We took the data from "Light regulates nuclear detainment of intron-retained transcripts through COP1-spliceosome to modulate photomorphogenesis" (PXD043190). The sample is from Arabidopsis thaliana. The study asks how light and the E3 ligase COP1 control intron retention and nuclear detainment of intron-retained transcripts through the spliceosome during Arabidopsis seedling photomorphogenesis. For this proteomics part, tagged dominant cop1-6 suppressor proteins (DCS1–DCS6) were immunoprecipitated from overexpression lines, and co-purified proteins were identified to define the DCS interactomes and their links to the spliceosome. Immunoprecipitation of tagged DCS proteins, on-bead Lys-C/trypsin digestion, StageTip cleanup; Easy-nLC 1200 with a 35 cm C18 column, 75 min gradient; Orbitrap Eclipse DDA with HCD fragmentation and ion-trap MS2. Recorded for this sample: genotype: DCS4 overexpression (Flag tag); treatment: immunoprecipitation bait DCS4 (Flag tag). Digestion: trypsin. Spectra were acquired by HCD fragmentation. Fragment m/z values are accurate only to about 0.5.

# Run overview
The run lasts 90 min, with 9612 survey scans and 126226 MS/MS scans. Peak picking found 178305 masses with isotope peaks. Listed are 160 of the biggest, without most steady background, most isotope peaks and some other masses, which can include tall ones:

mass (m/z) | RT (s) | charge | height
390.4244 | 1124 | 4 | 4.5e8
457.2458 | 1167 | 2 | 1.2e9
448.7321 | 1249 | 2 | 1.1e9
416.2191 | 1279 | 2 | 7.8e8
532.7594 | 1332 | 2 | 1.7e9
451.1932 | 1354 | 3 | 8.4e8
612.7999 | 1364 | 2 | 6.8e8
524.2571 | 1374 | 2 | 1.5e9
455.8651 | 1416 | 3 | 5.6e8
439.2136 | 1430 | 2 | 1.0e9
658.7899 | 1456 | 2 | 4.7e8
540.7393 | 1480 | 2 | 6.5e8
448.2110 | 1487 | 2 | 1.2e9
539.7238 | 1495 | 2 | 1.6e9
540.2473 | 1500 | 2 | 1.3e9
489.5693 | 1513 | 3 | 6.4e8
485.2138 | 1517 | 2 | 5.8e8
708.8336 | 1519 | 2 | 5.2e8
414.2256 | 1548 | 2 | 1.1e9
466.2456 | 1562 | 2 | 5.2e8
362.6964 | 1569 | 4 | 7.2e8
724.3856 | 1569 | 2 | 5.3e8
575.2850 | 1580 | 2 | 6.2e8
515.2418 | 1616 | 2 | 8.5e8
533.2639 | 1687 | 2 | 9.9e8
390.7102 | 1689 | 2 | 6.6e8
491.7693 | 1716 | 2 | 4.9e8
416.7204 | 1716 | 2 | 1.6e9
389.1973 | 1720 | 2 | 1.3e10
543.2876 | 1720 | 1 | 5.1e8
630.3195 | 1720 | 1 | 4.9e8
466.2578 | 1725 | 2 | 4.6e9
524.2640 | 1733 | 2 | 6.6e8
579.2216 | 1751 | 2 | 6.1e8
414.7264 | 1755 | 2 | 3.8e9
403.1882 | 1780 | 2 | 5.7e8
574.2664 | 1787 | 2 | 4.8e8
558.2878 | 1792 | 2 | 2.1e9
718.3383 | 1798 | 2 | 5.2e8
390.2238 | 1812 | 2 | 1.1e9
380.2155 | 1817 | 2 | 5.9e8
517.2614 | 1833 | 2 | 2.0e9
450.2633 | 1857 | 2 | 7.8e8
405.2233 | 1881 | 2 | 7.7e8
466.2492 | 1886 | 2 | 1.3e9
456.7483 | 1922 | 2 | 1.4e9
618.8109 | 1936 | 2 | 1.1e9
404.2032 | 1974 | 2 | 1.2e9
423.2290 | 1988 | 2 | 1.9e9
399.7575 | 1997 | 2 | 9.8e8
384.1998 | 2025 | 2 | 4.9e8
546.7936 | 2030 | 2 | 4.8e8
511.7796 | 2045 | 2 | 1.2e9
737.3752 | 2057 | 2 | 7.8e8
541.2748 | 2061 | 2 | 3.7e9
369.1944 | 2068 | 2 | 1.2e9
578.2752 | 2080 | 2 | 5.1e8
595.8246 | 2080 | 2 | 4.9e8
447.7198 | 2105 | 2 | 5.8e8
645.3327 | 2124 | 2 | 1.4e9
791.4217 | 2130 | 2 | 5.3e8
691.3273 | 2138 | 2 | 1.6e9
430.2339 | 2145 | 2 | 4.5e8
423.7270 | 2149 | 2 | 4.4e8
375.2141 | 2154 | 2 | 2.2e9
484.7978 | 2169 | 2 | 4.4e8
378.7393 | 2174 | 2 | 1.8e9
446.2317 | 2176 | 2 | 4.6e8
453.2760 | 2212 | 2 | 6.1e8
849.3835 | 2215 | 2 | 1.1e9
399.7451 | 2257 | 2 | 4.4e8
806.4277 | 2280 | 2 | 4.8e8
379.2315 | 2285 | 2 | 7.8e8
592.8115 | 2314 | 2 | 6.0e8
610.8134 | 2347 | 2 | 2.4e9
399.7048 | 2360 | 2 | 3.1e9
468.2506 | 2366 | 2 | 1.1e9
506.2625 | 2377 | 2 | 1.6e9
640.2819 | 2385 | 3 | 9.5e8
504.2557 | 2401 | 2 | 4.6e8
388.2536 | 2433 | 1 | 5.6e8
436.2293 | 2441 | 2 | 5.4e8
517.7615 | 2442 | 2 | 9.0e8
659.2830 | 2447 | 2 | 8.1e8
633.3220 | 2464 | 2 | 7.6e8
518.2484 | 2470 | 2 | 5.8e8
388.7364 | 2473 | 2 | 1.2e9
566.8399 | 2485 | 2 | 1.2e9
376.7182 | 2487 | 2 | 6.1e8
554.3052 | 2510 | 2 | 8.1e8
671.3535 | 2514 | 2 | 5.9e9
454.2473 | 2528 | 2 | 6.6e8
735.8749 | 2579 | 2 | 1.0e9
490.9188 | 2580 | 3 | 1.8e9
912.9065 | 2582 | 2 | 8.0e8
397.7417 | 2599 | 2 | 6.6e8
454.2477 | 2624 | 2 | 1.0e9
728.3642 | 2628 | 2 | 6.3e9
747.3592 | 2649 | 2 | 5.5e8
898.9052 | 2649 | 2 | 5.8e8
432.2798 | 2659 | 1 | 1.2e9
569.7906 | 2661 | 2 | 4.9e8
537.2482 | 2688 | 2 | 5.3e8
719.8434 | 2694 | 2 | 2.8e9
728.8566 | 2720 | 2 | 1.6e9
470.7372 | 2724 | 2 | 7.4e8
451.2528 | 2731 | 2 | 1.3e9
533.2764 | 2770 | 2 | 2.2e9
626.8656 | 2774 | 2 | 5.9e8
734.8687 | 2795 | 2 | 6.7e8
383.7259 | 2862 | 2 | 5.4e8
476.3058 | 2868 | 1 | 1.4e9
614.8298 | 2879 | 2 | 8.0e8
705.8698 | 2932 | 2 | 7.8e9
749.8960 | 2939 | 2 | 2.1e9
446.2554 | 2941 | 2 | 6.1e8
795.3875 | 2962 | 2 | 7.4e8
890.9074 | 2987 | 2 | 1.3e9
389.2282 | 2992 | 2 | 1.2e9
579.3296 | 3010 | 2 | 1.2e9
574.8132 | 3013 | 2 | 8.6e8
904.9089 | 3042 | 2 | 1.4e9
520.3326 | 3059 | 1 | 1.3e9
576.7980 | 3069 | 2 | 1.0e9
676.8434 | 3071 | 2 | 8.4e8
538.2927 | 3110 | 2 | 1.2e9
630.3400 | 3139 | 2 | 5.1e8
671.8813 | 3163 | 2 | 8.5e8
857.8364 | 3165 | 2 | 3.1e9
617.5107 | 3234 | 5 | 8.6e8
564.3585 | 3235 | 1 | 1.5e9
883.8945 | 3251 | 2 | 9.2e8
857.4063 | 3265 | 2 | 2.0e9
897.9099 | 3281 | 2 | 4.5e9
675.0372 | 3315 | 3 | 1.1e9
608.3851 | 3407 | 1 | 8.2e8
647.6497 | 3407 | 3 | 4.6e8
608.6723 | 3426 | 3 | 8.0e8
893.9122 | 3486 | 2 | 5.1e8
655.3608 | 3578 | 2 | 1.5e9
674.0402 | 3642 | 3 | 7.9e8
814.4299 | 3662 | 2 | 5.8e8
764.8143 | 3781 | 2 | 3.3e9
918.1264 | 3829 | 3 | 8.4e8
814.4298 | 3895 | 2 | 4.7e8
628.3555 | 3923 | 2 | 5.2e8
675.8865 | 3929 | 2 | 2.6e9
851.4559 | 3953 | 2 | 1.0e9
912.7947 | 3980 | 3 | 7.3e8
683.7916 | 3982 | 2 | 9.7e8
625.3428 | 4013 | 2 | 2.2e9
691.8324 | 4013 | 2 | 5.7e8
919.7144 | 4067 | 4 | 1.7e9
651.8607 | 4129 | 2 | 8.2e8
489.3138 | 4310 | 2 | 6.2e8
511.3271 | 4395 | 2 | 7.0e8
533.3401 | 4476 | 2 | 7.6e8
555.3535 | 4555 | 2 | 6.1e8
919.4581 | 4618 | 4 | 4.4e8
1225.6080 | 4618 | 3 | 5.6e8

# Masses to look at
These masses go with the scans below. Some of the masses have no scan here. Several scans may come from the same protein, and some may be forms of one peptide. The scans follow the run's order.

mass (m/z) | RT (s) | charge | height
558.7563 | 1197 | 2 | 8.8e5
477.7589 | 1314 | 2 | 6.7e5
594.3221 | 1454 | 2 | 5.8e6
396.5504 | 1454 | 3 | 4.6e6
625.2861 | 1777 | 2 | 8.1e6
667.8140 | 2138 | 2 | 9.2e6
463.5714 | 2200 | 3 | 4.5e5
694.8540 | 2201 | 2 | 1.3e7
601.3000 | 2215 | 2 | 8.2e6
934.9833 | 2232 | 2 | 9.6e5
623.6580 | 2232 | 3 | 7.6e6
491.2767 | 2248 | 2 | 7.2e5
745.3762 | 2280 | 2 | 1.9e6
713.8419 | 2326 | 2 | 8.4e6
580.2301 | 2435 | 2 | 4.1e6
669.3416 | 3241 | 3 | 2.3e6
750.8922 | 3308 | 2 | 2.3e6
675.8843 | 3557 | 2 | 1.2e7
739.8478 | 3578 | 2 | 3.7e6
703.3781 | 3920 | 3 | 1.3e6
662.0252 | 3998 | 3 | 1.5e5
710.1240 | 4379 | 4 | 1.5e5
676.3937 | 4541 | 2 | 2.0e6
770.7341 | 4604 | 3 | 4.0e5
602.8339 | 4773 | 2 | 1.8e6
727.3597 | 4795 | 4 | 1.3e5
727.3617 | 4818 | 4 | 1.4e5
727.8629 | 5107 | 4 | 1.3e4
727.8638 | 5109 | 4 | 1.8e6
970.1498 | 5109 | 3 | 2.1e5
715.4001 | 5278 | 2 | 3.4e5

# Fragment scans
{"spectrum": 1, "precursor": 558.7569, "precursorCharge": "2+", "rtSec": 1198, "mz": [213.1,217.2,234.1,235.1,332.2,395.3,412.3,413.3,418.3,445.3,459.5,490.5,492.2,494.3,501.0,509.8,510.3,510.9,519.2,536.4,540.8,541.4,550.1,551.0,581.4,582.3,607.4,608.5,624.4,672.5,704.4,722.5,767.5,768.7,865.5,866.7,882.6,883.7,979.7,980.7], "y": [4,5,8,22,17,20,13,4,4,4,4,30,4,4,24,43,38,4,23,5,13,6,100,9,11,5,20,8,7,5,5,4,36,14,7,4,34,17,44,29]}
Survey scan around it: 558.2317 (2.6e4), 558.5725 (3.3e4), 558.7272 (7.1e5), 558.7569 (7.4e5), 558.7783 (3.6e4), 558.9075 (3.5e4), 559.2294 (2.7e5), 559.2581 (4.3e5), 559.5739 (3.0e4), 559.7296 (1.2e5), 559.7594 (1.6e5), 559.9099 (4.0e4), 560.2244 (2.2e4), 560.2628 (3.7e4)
Identified fragments:
* 217.2 = b2-H2O
* 235.1 = b2
* 332.2 = b3-H2O
* 418.3 = y4
* 490.5 = y9^2
* 536.4 = b5
* 550.1 = parent-H2O^2
* 581.4 = y5
* 582.3 = y5+i
* 767.5 = y7
* 768.7 = y7+i
* 865.5 = y8-NH3
* 866.7 = y8-NH3+i
* 882.6 = y8
* 883.7 = y8+i
* 979.7 = y9
* 980.7 = y9+i
What it could be: {"HPDGEYATAR": "confident, 99%"}

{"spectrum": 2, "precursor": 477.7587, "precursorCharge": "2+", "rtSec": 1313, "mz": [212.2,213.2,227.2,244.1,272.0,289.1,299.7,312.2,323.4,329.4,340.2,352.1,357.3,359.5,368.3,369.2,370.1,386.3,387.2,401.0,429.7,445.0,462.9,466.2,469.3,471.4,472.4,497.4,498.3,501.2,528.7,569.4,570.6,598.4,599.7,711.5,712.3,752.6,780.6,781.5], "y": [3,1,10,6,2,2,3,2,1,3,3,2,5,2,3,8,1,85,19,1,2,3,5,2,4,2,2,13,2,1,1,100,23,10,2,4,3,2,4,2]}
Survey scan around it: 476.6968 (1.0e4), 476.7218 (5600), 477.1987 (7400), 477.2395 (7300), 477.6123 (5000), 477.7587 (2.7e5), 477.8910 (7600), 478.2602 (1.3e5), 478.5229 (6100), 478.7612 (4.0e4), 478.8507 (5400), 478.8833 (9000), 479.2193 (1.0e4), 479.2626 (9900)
Identified fragments:
* 227.2 = b2-NH3
* 244.1 = b2
* 299.7 = y5^2
* 329.4 = a3
* 340.2 = b3-NH3
* 357.3 = b3
* 368.3 = y3-H2O
* 369.2 = y3-NH3
* 370.1 = y3-NH3+i
* 386.3 = y3
* 387.2 = y3+i
* 569.4 = b5
* 570.6 = b5+i
* 598.4 = y5
* 711.5 = y6
* 780.6 = b7
* 781.5 = b7+i
What it could be: {"SRIPDPNR": "confident, 99%"}

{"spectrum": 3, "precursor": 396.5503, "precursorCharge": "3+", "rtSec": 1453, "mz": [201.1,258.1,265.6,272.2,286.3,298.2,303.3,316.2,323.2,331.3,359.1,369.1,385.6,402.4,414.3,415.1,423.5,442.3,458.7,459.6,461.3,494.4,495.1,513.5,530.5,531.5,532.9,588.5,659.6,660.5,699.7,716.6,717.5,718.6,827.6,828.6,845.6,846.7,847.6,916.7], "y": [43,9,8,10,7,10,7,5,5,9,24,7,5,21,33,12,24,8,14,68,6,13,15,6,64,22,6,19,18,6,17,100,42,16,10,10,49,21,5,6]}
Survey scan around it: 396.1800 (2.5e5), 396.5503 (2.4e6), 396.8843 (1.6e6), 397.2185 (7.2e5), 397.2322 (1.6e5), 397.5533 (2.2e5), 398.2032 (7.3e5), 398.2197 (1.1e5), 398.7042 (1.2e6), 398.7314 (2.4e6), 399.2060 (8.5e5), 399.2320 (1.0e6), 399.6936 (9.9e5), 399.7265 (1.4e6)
Identified fragments:
* 201.1 = b2
* 272.2 = b3
* 286.3 = y2-NH3
* 303.3 = y2
* 359.1 = y7^2
* 402.4 = y3
* 414.3 = y8-H2O^2
* 423.5 = y8^2
* 458.7 = y9^2
* 494.4 = y10^2
* 513.5 = y5-NH3
* 530.5 = y5
* 531.5 = y5+i
* 659.6 = y6
* 660.5 = y6+i
* 716.6 = y7
* 717.5 = y7+i
* 845.6 = y8
* 846.7 = y8+i
* 916.7 = y9
What it could be: {"SLAAEGEAGVRK": "confident, 99%"}

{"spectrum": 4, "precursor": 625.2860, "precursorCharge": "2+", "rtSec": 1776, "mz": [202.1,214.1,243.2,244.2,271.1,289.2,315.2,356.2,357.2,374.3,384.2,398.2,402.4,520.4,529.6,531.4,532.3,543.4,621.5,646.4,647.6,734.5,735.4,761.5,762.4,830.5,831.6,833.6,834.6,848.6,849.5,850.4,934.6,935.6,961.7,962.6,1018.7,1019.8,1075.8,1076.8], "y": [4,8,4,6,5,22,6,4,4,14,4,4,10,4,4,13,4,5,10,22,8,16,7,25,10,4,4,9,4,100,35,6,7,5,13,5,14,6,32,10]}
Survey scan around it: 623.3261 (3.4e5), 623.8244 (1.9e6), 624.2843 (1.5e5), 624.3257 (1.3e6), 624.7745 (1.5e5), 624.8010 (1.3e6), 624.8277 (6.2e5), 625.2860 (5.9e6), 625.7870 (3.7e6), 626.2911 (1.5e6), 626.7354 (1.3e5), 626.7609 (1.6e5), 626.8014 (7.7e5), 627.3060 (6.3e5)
Identified fragments:
* 214.1 = b3-H2O
* 289.2 = b4 or y2
* 374.3 = a5
* 402.4 = b5 or y3
* 531.4 = y4
* 532.3 = y4+i
* 646.4 = y5
* 647.6 = y5+i
* 761.5 = y6
* 762.4 = y6+i
* 848.6 = y7
* 849.5 = y7+i
* 961.7 = y8 or b10
* 1018.7 = y9
* 1019.8 = y9+i
* 1075.8 = y10
* 1076.8 = y10+i
What it could be: {"SSGGLSDDEINR": "confident, 99%"}

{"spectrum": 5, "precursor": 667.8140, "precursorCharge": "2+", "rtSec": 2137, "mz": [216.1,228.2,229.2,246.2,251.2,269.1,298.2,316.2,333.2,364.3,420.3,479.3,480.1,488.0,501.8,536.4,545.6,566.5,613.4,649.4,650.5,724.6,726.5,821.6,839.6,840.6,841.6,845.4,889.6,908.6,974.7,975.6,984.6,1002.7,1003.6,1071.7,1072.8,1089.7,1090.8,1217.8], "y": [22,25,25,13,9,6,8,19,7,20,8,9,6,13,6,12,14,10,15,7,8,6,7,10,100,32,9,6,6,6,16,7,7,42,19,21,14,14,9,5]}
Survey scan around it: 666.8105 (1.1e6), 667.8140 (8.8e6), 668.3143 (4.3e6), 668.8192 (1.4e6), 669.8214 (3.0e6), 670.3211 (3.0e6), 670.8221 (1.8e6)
Identified fragments:
* 228.2 = y2-H2O
* 229.2 = y2-NH3
* 246.2 = y2
* 316.2 = y3-NH3
* 333.2 = y3
* 364.3 = b3
* 420.3 = b8^2
* 479.3 = y4-NH3
* 501.8 = b9^2
* 545.6 = b10^2
* 566.5 = b5
* 649.4 = b6-H2O
* 650.5 = y6-H2O
* 724.6 = b7
* 821.6 = b8-H2O
* 839.6 = b8
* 840.6 = b8+i
* 974.7 = a9
* 984.6 = b9-H2O
* 1002.7 = b9
* 1003.6 = b9+i
* 1071.7 = b10-H2O
* 1072.8 = b10-H2O+i
* 1089.7 = b10
* 1090.8 = b10+i
* 1217.8 = b11
What it could be: {"LLHSDTGDYSQV": "confident, 99%"}

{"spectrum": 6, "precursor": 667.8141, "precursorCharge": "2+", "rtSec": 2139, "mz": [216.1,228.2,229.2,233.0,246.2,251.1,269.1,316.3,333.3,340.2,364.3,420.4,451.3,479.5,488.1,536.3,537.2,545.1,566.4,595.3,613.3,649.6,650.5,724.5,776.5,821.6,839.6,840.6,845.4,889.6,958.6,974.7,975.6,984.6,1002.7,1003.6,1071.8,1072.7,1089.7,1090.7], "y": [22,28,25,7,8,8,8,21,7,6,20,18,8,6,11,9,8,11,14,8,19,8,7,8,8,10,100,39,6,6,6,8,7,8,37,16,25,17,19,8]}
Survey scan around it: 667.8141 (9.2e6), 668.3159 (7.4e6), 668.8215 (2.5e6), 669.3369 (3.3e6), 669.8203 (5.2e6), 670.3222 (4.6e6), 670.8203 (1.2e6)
The same precursor as scan 5 and at about the same time. The peaks in common include that scan's b5, b7, b8, b8^2, b9, b10, y2 and y3.
Identified fragments:
* 228.2 = y2-H2O
* 246.2 = y2
* 316.3 = y3-NH3
* 333.3 = y3
* 364.3 = b3
* 420.4 = b8^2
* 451.3 = b4
* 479.5 = y4-NH3
* 566.4 = b5
* 649.6 = b6-H2O
* 724.5 = b7
* 821.6 = b8-H2O
* 839.6 = b8
* 840.6 = b8+i
* 984.6 = b9-H2O
* 1002.7 = b9
* 1003.6 = b9+i
* 1071.8 = b10-H2O
* 1072.7 = b10-H2O+i
* 1089.7 = b10
* 1090.7 = b10+i
What it could be: {"LLHSDTGDYSQV": "confident, 99%"}

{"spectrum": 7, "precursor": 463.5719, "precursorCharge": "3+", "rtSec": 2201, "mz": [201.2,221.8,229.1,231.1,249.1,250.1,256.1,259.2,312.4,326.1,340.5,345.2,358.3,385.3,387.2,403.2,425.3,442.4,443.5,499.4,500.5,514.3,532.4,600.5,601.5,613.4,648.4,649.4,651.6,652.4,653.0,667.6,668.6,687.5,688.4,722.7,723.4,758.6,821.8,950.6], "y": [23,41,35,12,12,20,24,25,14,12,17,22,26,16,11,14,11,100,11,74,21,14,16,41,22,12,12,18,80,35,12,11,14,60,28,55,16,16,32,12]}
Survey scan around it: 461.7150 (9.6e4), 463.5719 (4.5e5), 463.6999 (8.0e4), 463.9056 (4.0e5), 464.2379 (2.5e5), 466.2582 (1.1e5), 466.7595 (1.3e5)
Identified fragments:
* 221.8 = y4^2
* 345.2 = y3
* 385.3 = b4-H2O
* 403.2 = b4
* 425.3 = y4-NH3
* 442.4 = y4
* 443.5 = y4+i
* 499.4 = y5
* 500.5 = y5+i
* 532.4 = b5
* 600.5 = y6
* 601.5 = y6+i
* 613.4 = b6-H2O
* 651.6 = y13^2
* 687.5 = y7
* 688.4 = y7+i
* 758.6 = y8
What it could be: {"SSVEEVASTGPGIR": "confident, 99%"}

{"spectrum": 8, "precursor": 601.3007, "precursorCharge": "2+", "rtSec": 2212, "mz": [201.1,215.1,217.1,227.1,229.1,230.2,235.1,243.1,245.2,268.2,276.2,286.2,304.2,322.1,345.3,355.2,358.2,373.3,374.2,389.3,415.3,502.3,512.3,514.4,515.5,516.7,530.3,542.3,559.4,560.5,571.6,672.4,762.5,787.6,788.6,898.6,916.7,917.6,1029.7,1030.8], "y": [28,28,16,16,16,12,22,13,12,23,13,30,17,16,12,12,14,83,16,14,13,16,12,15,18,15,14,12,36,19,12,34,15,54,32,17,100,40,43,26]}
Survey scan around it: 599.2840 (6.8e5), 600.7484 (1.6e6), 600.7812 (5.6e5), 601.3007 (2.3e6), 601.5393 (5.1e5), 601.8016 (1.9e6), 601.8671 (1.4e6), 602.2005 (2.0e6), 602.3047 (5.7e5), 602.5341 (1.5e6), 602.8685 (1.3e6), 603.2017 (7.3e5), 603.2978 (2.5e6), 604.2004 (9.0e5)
Identified fragments:
* 268.2 = b3-H2O
* 276.2 = y2
* 286.2 = b3
* 373.3 = y3
* 374.2 = y3+i
* 415.3 = b4
* 502.3 = y4
* 512.3 = b5-H2O
* 515.5 = y9^2
* 530.3 = b5
* 542.3 = y5-NH3
* 559.4 = y5
* 672.4 = y6
* 787.6 = y7
* 788.6 = y7+i
* 898.6 = y8-H2O or a9
* 916.7 = y8
* 917.6 = y8+i
* 1029.7 = y9
* 1030.8 = y9+i
What it could be: {"ATIEDLGEPEK": "confident, 99%"}

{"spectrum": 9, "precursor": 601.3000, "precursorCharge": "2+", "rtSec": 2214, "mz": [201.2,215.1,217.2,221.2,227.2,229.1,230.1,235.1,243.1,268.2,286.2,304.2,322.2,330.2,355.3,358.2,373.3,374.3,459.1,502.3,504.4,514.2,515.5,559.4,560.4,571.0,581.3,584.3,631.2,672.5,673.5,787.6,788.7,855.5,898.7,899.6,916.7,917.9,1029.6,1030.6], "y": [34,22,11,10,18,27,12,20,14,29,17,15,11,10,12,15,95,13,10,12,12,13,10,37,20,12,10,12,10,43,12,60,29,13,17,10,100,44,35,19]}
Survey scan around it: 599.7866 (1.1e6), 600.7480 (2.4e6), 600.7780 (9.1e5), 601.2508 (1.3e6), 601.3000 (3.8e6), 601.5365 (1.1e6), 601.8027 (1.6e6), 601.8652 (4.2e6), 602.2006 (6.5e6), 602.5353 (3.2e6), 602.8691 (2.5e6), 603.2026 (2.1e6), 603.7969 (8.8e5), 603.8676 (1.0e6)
The same precursor as scan 8 and at about the same time. Shared peaks include scan 8's b3, y3, y4, y5, y6, y7, y8 and y9.
Identified fragments:
* 268.2 = b3-H2O
* 286.2 = b3
* 355.3 = y3-H2O
* 373.3 = y3
* 374.3 = y3+i
* 459.1 = y8^2
* 502.3 = y4
* 559.4 = y5
* 672.5 = y6
* 673.5 = y6+i
* 787.6 = y7
* 788.7 = y7+i
* 916.7 = y8
* 1029.6 = y9
* 1030.6 = y9+i
What it could be: {"ATIEDLGEPEK": "confident, 99%"}

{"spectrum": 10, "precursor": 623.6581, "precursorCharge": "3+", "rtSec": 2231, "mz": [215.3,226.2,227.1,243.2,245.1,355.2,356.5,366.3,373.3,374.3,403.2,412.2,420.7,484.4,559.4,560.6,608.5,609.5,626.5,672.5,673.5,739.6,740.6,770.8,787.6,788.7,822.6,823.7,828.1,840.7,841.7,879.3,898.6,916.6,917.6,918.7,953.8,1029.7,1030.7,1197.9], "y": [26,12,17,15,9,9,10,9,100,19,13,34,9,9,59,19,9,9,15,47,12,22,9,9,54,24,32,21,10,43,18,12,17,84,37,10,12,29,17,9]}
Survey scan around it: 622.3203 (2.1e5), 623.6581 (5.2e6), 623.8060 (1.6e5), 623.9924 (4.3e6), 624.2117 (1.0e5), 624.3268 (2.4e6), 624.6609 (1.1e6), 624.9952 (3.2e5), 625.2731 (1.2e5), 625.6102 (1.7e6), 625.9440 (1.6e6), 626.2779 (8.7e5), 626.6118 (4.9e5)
Relative to scan 8, this peptide measures about 667.37 Da heavier. Recurring here: that scan's y3, y5, y6, y7, y8 and y9. Shifted by that mass: scan 8's b3 to 953.8 (b9 here), b5 to 1197.9 (b11 here).
Identified fragments:
* 215.3 = b2
* 373.3 = y3
* 374.3 = y3+i
* 412.2 = b8-H2O^2
* 420.7 = b8^2
* 484.4 = y4-H2O
* 559.4 = y5
* 672.5 = y6
* 673.5 = y6+i
* 739.6 = b7
* 740.6 = b7+i
* 787.6 = y7
* 788.7 = y7+i
* 822.6 = b8-H2O
* 823.7 = b8-H2O+i
* 828.1 = y15^2
* 840.7 = b8
* 841.7 = b8+i
* 898.6 = y8-H2O
* 916.6 = y8
* 917.6 = y8+i
* 953.8 = b9
* 1029.7 = y9
* 1030.7 = y9+i
* 1197.9 = b11
What it could be: {"LTNKPNATIEDLGEPEK": "confident, 99%"}

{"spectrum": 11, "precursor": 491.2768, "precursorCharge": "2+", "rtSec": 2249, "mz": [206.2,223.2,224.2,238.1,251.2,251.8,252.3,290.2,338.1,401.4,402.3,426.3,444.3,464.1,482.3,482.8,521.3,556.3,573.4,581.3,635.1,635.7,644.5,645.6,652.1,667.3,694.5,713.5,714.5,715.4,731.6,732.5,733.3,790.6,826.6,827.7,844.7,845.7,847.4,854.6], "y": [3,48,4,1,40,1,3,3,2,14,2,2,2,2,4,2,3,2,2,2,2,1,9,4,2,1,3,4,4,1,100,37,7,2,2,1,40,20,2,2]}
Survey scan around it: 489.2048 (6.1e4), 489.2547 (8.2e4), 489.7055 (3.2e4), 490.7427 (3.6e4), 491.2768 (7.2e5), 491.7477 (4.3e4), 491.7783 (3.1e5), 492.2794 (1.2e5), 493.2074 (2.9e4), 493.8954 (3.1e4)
Identified fragments:
* 223.2 = a2
* 251.2 = b2
* 401.4 = y3
* 402.3 = y3+i
* 482.3 = parent-H2O^2
* 581.3 = b6
* 644.5 = y6
* 645.6 = y6+i
* 694.5 = b7
* 713.5 = y7-H2O
* 714.5 = y7-NH3
* 715.4 = y7-NH3+i
* 731.6 = y7
* 732.5 = y7+i
* 826.6 = y8-H2O
* 844.7 = y8
* 845.7 = y8+i
What it could be: {"HLSAGDLLR": "confident, 98%"}

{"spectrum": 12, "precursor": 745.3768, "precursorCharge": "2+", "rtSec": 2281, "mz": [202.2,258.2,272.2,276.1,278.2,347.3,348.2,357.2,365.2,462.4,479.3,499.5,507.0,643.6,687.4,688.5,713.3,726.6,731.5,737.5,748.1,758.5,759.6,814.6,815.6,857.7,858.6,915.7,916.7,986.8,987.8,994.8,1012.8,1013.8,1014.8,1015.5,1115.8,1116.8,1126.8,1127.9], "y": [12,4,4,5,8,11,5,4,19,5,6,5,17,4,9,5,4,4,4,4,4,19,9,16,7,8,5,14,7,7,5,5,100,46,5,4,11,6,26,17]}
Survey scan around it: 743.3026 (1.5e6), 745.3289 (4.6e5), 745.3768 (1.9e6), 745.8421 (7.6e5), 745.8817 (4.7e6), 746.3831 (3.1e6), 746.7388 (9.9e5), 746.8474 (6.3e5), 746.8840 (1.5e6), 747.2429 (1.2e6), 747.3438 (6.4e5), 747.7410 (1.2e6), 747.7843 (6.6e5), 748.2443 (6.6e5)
Against scan 7, this peptide measures about 101.05 Da heavier. Shared peaks include scan 7's y5, y7 and y8.
Identified fragments:
* 258.2 = b3-H2O
* 276.1 = b3
* 347.3 = a4
* 357.2 = b4-H2O
* 499.5 = y5
* 687.4 = y7
* 758.5 = y8
* 759.6 = y8+i
* 857.7 = y9
* 858.6 = y9+i
* 986.8 = y10
* 987.8 = y10+i
* 1115.8 = y11
* 1116.8 = y11+i
What it could be: {"TSSVEEVASTGPGIR": "fairly confident, 90%"}

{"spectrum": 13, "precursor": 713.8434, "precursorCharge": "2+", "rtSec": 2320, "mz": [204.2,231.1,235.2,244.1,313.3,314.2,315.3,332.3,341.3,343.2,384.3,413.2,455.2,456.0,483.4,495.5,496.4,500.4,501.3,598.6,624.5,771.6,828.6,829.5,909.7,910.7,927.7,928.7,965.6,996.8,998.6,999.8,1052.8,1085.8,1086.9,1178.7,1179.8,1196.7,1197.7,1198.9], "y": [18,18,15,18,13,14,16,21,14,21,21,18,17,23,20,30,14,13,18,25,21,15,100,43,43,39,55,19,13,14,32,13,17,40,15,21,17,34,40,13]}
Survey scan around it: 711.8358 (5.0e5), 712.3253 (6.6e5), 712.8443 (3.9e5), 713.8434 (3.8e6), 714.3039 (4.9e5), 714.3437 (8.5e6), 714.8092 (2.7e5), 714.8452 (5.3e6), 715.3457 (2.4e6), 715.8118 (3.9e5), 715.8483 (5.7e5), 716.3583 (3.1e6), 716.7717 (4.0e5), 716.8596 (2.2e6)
Identified fragments:
* 231.1 = b2
* 413.2 = b4-H2O
* 455.2 = y10^2
* 500.4 = b5-H2O
* 909.7 = y10
* 996.8 = y11
* 1178.7 = y13-H2O
* 1179.8 = y13-H2O+i
* 1196.7 = y13
What it could be: {"DDVTSPGGTTIAGVH": "tentative, 50%"}

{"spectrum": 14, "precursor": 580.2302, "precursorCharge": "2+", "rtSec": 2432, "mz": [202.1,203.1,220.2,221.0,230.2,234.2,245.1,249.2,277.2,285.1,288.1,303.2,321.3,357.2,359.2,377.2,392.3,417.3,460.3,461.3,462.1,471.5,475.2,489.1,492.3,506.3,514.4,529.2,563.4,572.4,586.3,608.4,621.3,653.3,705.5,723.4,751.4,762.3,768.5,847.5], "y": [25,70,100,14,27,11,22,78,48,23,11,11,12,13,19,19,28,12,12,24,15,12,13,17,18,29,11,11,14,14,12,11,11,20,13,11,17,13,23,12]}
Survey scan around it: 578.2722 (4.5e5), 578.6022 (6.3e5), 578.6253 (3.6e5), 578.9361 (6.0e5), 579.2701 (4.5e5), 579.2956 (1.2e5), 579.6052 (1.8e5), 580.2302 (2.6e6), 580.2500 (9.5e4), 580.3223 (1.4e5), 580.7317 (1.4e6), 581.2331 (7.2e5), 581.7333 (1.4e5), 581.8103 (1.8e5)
Identified fragments:
* 203.1 = y2-NH3
* 220.2 = y2
* 249.2 = a2
* 277.2 = b2
* 303.2 = y3-H2O
* 321.3 = y3
* 392.3 = b3 or y4
* 506.3 = b4
* 653.3 = b5
* 751.4 = y7-NH3 or b6-NH3
* 768.5 = y7
What it could be: {"FEDNFDATSN": "confident, 99%"}

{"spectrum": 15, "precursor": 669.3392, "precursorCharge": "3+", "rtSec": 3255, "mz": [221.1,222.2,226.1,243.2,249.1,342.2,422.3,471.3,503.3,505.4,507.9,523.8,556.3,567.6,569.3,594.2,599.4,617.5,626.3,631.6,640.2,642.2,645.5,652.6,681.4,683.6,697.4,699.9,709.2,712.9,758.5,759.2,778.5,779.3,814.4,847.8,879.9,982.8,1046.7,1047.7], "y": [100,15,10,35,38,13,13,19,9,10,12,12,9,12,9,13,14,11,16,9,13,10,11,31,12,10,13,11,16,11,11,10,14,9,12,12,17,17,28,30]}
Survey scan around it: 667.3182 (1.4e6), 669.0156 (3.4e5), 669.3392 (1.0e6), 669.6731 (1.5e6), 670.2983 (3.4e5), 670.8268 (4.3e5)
Identified fragments:
* 226.1 = y2-H2O or b2-H2O
* 626.3 = b5-NH3
* 681.4 = y12^2
* 697.4 = b6-NH3
What it could be: {"NEENRAAFEKVTEIEPK selected as M+2": "tentative, 40%"}

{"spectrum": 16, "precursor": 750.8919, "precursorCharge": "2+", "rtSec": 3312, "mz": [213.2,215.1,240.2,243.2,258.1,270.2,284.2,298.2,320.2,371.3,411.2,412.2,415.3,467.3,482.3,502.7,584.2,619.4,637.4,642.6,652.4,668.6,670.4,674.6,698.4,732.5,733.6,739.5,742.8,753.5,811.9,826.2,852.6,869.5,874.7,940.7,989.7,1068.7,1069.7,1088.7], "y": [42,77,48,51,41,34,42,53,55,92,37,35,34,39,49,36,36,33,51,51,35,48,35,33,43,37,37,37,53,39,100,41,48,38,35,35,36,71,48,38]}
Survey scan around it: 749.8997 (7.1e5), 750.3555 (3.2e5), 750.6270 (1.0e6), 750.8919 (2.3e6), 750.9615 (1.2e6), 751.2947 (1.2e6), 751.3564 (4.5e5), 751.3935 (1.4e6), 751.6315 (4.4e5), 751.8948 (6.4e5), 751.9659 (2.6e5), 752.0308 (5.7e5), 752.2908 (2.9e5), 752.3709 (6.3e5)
Identified fragments:
* 240.2 = b2-H2O
* 258.1 = b2
* 320.2 = y3
* 371.3 = b3
* 668.6 = b6
* 852.6 = b8
* 1068.7 = b10
* 1069.7 = b10+i
What it could be: {"EKIPAEIASEIETA": "doubtful, 30%"}

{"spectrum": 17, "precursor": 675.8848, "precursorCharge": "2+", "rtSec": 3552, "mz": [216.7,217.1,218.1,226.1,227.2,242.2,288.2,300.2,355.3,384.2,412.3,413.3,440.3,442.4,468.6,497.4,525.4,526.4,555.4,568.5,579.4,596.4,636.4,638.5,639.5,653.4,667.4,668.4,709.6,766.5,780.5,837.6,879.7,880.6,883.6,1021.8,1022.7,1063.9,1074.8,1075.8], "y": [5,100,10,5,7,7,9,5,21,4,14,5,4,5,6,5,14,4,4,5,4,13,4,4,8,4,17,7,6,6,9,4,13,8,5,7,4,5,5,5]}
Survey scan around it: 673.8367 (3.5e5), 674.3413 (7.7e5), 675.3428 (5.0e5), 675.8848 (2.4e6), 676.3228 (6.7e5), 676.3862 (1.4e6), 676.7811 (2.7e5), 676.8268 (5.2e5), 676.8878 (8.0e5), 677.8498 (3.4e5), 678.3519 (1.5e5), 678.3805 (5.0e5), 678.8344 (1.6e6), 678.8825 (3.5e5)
Identified fragments:
* 217.1 = y2
* 227.2 = b2
* 288.2 = y3
* 355.3 = b3
* 440.3 = a4
* 879.7 = b8
* 880.6 = b8+i
* 883.6 = y9
What it could be: {"IIQLPQGELAAPT": "confident, 99%"}

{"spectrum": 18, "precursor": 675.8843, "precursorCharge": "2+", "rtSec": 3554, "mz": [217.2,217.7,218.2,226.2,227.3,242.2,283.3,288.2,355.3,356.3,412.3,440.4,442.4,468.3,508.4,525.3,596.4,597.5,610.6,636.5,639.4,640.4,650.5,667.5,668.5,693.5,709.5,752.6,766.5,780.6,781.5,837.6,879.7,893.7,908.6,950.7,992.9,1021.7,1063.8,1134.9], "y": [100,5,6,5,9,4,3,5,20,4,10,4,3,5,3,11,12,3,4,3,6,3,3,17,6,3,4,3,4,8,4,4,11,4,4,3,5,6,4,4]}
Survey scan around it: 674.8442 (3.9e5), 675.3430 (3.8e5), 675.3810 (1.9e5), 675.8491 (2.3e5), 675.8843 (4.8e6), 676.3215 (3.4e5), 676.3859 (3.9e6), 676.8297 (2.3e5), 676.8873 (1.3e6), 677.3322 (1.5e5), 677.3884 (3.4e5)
The same precursor as scan 17 and at about the same time. Recurring here: scan 17's b2, b3, b8, y2 and y3.
Identified fragments:
* 217.2 = y2
* 227.3 = b2
* 288.2 = y3
* 355.3 = b3
* 356.3 = b3+i
* 440.4 = a4
* 468.3 = b4
* 693.5 = b6
* 879.7 = b8
* 992.9 = b9
* 1063.8 = b10
* 1134.9 = b11
What it could be: {"IIQLPQGELAAPT": "confident, 99%"}

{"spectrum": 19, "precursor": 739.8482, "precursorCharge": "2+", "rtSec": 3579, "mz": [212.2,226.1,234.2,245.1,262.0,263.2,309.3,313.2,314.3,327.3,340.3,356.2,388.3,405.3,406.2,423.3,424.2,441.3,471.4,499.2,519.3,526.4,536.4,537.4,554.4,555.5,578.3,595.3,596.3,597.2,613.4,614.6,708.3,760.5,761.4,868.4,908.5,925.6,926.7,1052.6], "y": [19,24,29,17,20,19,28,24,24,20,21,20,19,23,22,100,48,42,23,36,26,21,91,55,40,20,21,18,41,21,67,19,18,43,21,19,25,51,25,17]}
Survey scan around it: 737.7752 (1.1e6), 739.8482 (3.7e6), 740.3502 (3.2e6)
Identified fragments:
* 212.2 = b2
* 313.2 = y2
* 340.3 = b3
* 423.3 = b4-H2O
* 441.3 = b4
* 526.4 = a5
* 536.4 = b5-H2O
* 554.4 = b5
* 595.3 = y5-NH3
* 908.5 = y8-NH3
* 925.6 = y8
* 926.7 = y8+i
* 1052.6 = b10
What it could be: {"NPQTIPTDGQNFF": "confident, 99%"}

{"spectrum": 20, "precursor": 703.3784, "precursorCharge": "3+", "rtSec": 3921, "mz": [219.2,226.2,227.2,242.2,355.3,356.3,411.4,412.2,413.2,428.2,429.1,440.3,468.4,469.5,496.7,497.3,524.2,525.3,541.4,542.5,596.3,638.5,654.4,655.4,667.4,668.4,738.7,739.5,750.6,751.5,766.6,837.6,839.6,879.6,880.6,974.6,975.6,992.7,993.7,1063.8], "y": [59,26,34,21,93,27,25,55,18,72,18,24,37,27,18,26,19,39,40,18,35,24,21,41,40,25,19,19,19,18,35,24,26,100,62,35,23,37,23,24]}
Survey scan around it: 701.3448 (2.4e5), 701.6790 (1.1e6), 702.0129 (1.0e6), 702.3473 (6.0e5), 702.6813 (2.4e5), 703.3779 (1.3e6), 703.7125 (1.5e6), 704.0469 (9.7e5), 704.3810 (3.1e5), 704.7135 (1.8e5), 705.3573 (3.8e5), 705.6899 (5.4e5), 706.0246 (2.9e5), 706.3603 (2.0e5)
Compared with scan 17, this peptide measures about 757.36 Da heavier. Shared peaks include scan 17's b2, b3 and b8. Shifted by that mass: that scan's y2 to 974.6 (y9 here).
Identified fragments:
* 219.2 = y2
* 227.2 = b2
* 355.3 = b3
* 356.3 = b3+i
* 468.4 = b4
* 750.6 = b7
* 879.6 = b8
* 880.6 = b8+i
* 974.6 = y9
* 992.7 = b9
* 993.7 = b9+i
* 1063.8 = b10
What it could be: {"IIQLPQGELAAPTNDINTTV": "fairly confident, 90%"}

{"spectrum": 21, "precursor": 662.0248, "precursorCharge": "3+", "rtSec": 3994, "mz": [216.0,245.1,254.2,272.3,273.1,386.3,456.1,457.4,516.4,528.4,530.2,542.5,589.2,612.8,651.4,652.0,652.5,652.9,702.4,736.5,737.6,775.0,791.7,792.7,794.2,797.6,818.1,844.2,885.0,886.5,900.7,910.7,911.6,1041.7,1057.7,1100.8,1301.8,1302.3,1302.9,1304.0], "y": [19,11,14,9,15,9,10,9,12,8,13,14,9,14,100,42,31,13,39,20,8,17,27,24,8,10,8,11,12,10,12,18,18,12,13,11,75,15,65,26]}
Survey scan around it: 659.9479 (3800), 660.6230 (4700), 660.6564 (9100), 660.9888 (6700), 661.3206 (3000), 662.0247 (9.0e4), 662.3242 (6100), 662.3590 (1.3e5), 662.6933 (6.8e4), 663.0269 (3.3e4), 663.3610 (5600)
Identified fragments:
* 542.5 = a6
* 651.4 = y11^2
* 702.4 = y6
* 736.5 = y13^2
* 791.7 = y14-H2O^2
* 844.2 = y15^2
* 900.7 = y16^2
* 910.7 = y8
* 1057.7 = y9
* 1301.8 = y11
What it could be: {"IALSQGIPFFHAGDEILR": "confident, 99%"}

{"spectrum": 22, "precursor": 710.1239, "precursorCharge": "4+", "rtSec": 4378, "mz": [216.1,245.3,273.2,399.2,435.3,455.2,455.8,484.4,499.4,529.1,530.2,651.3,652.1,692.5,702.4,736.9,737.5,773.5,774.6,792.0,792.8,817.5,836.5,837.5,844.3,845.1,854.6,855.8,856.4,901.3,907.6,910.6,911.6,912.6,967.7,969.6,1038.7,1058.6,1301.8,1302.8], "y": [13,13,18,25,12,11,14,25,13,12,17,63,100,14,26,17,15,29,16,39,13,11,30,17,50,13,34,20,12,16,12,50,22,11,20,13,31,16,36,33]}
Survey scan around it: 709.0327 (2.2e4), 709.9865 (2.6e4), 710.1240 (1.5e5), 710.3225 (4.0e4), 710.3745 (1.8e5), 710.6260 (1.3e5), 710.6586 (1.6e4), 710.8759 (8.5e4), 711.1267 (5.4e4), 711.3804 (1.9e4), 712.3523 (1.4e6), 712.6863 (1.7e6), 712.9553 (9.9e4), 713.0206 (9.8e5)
Against scan 21, the neutral mass is about 853.41 Da heavier. Recurring here: scan 21's y6, y8, y11, y11^2 and y15^2.
Identified fragments:
* 455.8 = y8^2
* 484.4 = b9^2
* 651.3 = y11^2
* 702.4 = y6
* 773.5 = y7
* 774.6 = y7+i
* 817.5 = b16^2
* 836.5 = b8-H2O
* 837.5 = b8-H2O+i
* 844.3 = y15^2
* 854.6 = b8
* 855.8 = b8+i
* 910.6 = y8
* 911.6 = y8+i
* 967.7 = b9
* 1038.7 = b10
* 1301.8 = y11
* 1302.8 = y11+i
What it could be: {"INHLASSMIALSQGIPFFHAGDEILR": "fairly confident, 90%"}

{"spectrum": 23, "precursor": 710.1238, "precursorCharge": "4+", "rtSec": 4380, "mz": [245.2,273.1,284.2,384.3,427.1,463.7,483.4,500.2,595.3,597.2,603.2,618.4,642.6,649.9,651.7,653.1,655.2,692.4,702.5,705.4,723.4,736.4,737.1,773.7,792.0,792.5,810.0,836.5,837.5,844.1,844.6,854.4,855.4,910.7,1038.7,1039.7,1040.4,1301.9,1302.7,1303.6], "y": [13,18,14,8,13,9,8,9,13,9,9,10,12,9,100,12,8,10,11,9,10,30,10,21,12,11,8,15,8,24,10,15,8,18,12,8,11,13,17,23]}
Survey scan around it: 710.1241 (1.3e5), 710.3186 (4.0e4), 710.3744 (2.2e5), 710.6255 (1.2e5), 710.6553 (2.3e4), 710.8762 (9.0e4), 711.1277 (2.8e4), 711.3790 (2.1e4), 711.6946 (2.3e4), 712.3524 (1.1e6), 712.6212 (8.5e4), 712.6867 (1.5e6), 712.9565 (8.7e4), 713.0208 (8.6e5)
The same precursor as scan 22 and at about the same time. Recurring here: scan 22's b10, y6, y7, y8, y11, y11^2 and y15^2.
Identified fragments:
* 603.2 = y10^2
* 618.4 = b6-H2O
* 651.7 = y11^2
* 702.5 = y6
* 723.4 = b7
* 736.4 = y13^2
* 773.7 = y7
* 836.5 = b8-H2O
* 837.5 = b8-H2O+i
* 844.1 = y15^2
* 910.7 = y8
* 1038.7 = b10
* 1039.7 = b10+i
* 1301.9 = y11
What it could be: {"INHLASSMIALSQGIPFFHAGDEILR": "fairly confident, 90%"}

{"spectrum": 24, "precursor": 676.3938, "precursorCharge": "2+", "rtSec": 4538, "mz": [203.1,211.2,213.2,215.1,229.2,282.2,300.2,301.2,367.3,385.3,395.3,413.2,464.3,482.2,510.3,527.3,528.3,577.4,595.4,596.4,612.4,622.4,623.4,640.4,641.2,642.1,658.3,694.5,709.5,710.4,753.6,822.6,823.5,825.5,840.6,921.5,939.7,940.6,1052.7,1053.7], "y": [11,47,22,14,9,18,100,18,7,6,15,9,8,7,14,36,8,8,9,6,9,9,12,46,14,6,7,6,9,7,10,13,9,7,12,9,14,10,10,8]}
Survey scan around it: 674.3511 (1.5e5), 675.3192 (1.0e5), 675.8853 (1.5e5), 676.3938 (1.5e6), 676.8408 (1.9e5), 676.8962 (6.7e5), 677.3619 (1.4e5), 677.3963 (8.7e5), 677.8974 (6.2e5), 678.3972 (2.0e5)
Identified fragments:
* 203.1 = y2
* 213.2 = b2
* 282.2 = b3-H2O or y3-H2O
* 300.2 = y3 or b3
* 385.3 = a4
* 395.3 = b4-H2O or y4-H2O
* 413.2 = y4 or b4
* 482.2 = a5
* 510.3 = b5
* 527.3 = y5
* 528.3 = y5+i
* 623.4 = y6-NH3
* 640.4 = y6
* 694.5 = b7-H2O
* 709.5 = y7-H2O
* 921.5 = b9-H2O or y9-H2O
* 939.7 = y9 or b9
* 1052.7 = y10 or b10
What it could be: {"IVSLPDSLNIPLA": "confident, 99%"}

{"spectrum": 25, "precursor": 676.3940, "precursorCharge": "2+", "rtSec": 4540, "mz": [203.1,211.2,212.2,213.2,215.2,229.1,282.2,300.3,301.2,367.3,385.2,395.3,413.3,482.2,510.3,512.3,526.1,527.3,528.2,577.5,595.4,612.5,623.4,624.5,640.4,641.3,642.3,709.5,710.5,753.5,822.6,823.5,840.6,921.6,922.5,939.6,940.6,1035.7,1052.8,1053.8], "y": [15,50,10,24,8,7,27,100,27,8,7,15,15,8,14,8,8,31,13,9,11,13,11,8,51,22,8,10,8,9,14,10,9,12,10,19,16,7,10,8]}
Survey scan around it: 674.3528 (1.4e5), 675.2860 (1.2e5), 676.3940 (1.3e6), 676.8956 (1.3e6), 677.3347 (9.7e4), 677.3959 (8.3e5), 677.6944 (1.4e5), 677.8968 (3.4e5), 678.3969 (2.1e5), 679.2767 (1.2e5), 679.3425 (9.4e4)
The same precursor as scan 24 and at about the same time. The peaks in common include that scan's b2, y2, y5 and y6.
Identified fragments:
* 203.1 = y2
* 213.2 = b2
* 282.2 = b3-H2O or y3-H2O
* 300.3 = y3 or b3
* 385.2 = a4
* 395.3 = b4-H2O or y4-H2O
* 413.3 = y4 or b4
* 510.3 = b5 or y5-NH3
* 527.3 = y5
* 528.2 = y5+i
* 623.4 = y6-NH3
* 640.4 = y6
* 641.3 = y6+i
* 921.6 = b9-H2O or y9-H2O
* 939.6 = y9 or b9
* 1052.8 = y10 or b10
What it could be: {"IVSLPDSLNIPLA": "confident, 99%"}

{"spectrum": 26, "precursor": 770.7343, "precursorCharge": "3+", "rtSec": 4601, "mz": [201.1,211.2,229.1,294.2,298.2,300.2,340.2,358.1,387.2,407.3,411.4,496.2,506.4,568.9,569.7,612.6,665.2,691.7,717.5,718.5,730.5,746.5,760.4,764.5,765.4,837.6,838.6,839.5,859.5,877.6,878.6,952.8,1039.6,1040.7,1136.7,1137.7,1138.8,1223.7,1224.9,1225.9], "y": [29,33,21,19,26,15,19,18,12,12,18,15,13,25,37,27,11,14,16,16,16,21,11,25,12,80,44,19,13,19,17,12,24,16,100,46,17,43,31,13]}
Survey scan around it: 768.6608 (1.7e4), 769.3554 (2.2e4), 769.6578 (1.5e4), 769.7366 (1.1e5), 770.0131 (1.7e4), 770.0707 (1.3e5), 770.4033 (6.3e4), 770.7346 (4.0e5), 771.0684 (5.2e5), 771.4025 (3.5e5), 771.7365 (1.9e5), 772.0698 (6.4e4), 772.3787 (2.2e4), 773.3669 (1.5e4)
Identified fragments:
* 201.1 = a2
* 211.2 = b2-H2O
* 229.1 = b2
* 294.2 = y2
* 340.2 = b3-H2O
* 358.1 = b3
* 407.3 = y3
* 496.2 = b5-H2O
* 506.4 = y4
* 568.9 = y10^2
* 612.6 = y11^2
* 717.5 = y13^2
* 746.5 = b7-H2O
* 764.5 = b7
* 765.4 = b7+i
* 837.6 = y7
* 838.6 = y7+i
* 859.5 = b8-H2O
* 877.6 = b8
* 952.8 = b18^2 or y8
* 1039.6 = y9
* 1040.7 = y9+i
* 1136.7 = y10
* 1137.7 = y10+i
* 1223.7 = y11
* 1224.9 = y11+i
What it could be: {"EVEVGSYLPLSPSDPSFVLFK": "confident, 99%"}

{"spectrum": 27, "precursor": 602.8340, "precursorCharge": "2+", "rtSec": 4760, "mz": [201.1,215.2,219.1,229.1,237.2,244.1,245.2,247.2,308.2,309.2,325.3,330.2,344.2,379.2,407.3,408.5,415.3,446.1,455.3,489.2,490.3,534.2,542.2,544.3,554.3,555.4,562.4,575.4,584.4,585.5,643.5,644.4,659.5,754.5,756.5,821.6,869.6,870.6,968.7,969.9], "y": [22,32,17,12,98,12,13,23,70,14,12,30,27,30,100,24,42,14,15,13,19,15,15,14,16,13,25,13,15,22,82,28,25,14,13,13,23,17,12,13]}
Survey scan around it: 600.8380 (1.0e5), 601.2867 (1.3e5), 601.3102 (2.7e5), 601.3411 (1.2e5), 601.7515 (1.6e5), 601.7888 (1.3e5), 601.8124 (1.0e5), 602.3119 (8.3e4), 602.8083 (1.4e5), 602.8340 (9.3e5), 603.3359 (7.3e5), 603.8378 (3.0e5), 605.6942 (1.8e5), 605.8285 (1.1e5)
Identified fragments:
* 215.2 = b2
* 219.1 = y2-H2O
* 237.2 = y2
* 344.2 = b3
* 415.3 = b4
* 544.3 = b5-H2O
* 562.4 = b5
* 643.5 = y6
* 644.4 = y6+i
* 659.5 = b6
* 756.5 = b7
* 869.6 = b8
* 968.7 = b9
What it could be: {"TIEAFPPIVFA": "confident, 99%"}

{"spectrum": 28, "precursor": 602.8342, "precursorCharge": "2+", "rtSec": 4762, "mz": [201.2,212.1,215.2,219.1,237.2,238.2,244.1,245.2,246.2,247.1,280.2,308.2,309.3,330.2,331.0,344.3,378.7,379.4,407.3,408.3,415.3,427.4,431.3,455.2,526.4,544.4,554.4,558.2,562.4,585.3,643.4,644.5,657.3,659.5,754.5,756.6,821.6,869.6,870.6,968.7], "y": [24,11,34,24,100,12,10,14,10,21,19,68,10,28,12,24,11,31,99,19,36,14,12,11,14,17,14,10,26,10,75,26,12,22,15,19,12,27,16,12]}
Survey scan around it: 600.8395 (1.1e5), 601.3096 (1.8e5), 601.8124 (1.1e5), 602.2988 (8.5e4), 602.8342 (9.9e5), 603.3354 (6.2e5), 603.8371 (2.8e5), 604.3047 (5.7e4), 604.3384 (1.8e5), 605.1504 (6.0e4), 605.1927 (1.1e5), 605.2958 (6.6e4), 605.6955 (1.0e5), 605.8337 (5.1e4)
The same precursor as scan 27 and at about the same time. The peaks in common include that scan's b4, b5, b6, b7, b8, b9, y2 and y6.
Identified fragments:
* 215.2 = b2
* 237.2 = y2
* 344.3 = b3
* 415.3 = b4
* 431.3 = y4-H2O
* 544.4 = b5-H2O
* 562.4 = b5
* 643.4 = y6
* 644.5 = y6+i
* 659.5 = b6
* 756.6 = b7
* 869.6 = b8
* 870.6 = b8+i
* 968.7 = b9
What it could be: {"TIEAFPPIVFA": "confident, 99%"}

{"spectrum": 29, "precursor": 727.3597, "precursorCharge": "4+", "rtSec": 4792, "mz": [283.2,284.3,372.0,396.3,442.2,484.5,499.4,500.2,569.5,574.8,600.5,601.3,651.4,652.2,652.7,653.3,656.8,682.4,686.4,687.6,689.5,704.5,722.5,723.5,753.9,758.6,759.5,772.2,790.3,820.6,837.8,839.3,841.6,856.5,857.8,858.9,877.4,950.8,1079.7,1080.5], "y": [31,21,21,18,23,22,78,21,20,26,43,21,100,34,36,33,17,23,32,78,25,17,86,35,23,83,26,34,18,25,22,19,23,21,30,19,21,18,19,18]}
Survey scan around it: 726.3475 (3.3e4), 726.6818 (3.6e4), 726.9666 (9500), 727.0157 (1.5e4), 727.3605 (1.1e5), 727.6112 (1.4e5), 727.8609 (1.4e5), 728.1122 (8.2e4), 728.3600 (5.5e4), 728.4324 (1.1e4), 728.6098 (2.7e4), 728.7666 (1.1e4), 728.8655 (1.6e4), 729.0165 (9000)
Identified fragments: -
What it could be: no confident match

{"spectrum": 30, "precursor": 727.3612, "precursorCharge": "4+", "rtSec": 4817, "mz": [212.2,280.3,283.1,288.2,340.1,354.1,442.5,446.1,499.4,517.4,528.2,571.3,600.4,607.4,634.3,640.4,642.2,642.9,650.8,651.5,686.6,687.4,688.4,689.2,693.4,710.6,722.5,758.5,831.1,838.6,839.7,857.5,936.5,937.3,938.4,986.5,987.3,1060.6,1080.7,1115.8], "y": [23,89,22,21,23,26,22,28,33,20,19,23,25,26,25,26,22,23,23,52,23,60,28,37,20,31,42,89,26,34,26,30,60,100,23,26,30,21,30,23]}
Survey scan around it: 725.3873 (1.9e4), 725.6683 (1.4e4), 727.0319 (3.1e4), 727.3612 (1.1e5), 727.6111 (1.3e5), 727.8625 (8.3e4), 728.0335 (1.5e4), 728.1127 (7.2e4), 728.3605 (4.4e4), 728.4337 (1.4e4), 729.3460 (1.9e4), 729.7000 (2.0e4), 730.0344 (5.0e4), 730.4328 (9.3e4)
Identified fragments: -
What it could be: unknown

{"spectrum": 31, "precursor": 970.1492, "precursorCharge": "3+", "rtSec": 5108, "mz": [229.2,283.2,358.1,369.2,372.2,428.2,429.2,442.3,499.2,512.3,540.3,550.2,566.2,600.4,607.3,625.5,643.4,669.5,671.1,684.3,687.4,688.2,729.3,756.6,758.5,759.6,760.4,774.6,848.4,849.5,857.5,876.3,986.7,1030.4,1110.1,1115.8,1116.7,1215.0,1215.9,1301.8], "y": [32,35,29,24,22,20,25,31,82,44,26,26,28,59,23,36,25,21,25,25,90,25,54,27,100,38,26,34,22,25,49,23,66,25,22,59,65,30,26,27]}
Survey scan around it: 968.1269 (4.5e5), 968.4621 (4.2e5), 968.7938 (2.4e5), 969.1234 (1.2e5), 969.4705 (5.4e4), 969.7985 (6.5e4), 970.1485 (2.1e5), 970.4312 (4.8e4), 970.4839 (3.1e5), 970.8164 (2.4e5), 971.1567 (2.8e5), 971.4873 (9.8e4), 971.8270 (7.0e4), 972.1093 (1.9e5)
Relative to scan 12, the neutral mass is about 1418.69 Da heavier. The peaks in common include scan 12's y5, y7, y8, y9, y10 and y11.
Identified fragments:
* 283.2 = b4-H2O
* 372.2 = b5
* 429.2 = b6
* 442.3 = y4
* 499.2 = y5
* 512.3 = b7-H2O
* 600.4 = y6
* 625.5 = b8-H2O
* 643.4 = b8
* 669.5 = y7-H2O
* 687.4 = y7
* 688.2 = y7+i
* 756.6 = b9-H2O
* 758.5 = y8
* 759.6 = y8+i
* 774.6 = b9
* 848.4 = b18^2
* 857.5 = y9
* 986.7 = y10
* 1115.8 = y11
* 1301.8 = y13
What it could be: {"AASAAGTIMTLSSWATSSVEEVASTGPGIR": "fairly confident, 90%"}

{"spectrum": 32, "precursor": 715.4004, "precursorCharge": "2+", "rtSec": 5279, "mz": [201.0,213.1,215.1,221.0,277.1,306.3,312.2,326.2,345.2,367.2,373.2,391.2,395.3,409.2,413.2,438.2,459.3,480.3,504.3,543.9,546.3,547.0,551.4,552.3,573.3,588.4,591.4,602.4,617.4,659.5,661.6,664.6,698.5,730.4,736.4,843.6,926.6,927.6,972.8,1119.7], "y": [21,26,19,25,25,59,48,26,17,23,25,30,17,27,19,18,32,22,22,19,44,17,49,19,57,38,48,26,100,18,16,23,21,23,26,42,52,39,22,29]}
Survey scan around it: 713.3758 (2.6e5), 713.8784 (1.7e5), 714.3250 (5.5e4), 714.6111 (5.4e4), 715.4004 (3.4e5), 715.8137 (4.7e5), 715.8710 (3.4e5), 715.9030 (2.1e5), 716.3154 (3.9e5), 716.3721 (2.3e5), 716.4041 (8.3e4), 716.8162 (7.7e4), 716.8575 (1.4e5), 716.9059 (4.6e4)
Identified fragments:
* 215.1 = y2-H2O
* 367.2 = b4
* 480.3 = b5
* 504.3 = y5
* 551.4 = b6
* 552.3 = b6+i
* 664.6 = b7
* 926.6 = b9
* 927.6 = b9+i
What it could be: {"IPGVIALFDVDGTL": "tentative, 45%"}

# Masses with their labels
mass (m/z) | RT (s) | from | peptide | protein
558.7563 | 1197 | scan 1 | HPDGEYATAR | GLO1 (or a close relative)
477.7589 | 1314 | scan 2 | SRIPDPNR | DHS1
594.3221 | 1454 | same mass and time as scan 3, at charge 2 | SLAAEGEAGVRK | GLO1
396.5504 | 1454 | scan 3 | SLAAEGEAGVRK | GLO1
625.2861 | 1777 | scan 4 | SSGGLSDDEINR | HSP70-9
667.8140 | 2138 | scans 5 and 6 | LLHSDTGDYSQV | GATB
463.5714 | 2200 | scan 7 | SSVEEVASTGPGIR | GLO1 (or a close relative)
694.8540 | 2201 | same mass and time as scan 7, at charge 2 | SSVEEVASTGPGIR | GLO1 (or a close relative)
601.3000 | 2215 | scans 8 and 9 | ATIEDLGEPEK | PPD6
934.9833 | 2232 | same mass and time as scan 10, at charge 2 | LTNKPNATIEDLGEPEK | PPD6
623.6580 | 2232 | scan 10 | LTNKPNATIEDLGEPEK | PPD6
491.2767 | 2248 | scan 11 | HLSAGDLLR | UMK3 (or a close relative)
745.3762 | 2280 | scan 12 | TSSVEEVASTGPGIR | GLO1 (or a close relative)
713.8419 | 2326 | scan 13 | DDVTSPGGTTIAGVH (only a guess) | PROC1, if the peptide is right
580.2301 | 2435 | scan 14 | FEDNFDATSN | PSBP1
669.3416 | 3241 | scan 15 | NEENRAAFEKVTEIEPK selected as M+2 (only a guess) | UMK3, if the peptide is right
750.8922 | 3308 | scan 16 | EKIPAEIASEIETA (only a guess) | HSP70-9, if the peptide is right
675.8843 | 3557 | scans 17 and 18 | IIQLPQGELAAPT | atpI
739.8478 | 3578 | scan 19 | NPQTIPTDGQNFF | atpI
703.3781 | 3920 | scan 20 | IIQLPQGELAAPTNDINTTV | atpI
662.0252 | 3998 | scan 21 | IALSQGIPFFHAGDEILR | PU1
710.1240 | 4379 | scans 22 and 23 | INHLASSMIALSQGIPFFHAGDEILR | PU1
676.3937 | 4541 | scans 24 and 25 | IVSLPDSLNIPLA | MOCS3
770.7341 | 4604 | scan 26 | EVEVGSYLPLSPSDPSFVLFK | PPD6
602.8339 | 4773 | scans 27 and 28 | TIEAFPPIVFA | DHS1
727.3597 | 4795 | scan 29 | unassigned | -
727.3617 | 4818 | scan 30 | unassigned | -
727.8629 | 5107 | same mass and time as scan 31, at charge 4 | AASAAGTIMTLSSWATSSVEEVASTGPGIR | GLO1 (or a close relative)
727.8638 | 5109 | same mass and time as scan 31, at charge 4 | AASAAGTIMTLSSWATSSVEEVASTGPGIR | GLO1 (or a close relative)
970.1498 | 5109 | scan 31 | AASAAGTIMTLSSWATSSVEEVASTGPGIR | GLO1 (or a close relative)
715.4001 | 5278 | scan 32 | IPGVIALFDVDGTL (only a guess) | PMM, if the peptide is right

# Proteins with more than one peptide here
- Scans 1, 3, 7, 12 and 31: 5 peptides of Glycolate oxidase 1 (GLO1, Q9LRR9). These scans cover residues 85-124 and 314-325 of its 367 residues. 4 of the peptides could also come from a close relative.
- Scans 2, 27 and 28: 2 peptides of Phospho-2-dehydro-3-deoxyheptonate aldolase 1, chloroplastic (DHS1, P29976). These scans cover residues 103-113 and 216-223 of its 525 residues.
- Scans 8, 9, 10 and 26: 3 peptides of PsbP domain-containing protein 6, chloroplastic (PPD6, Q9LXX5). These scans cover residues 69-89 and 159-175 of its 262 residues.
- Scans 17, 18, 19 and 20: 3 peptides of ATP synthase subunit a, chloroplastic (atpI, P56758). These scans cover residues 62-74 and 121-140 of its 249 residues.
- Scans 21, 22 and 23: 2 peptides of Pullulanase 1, chloroplastic (PU1, Q8GTR4). These scans cover residues 745-770 of its 965 residues.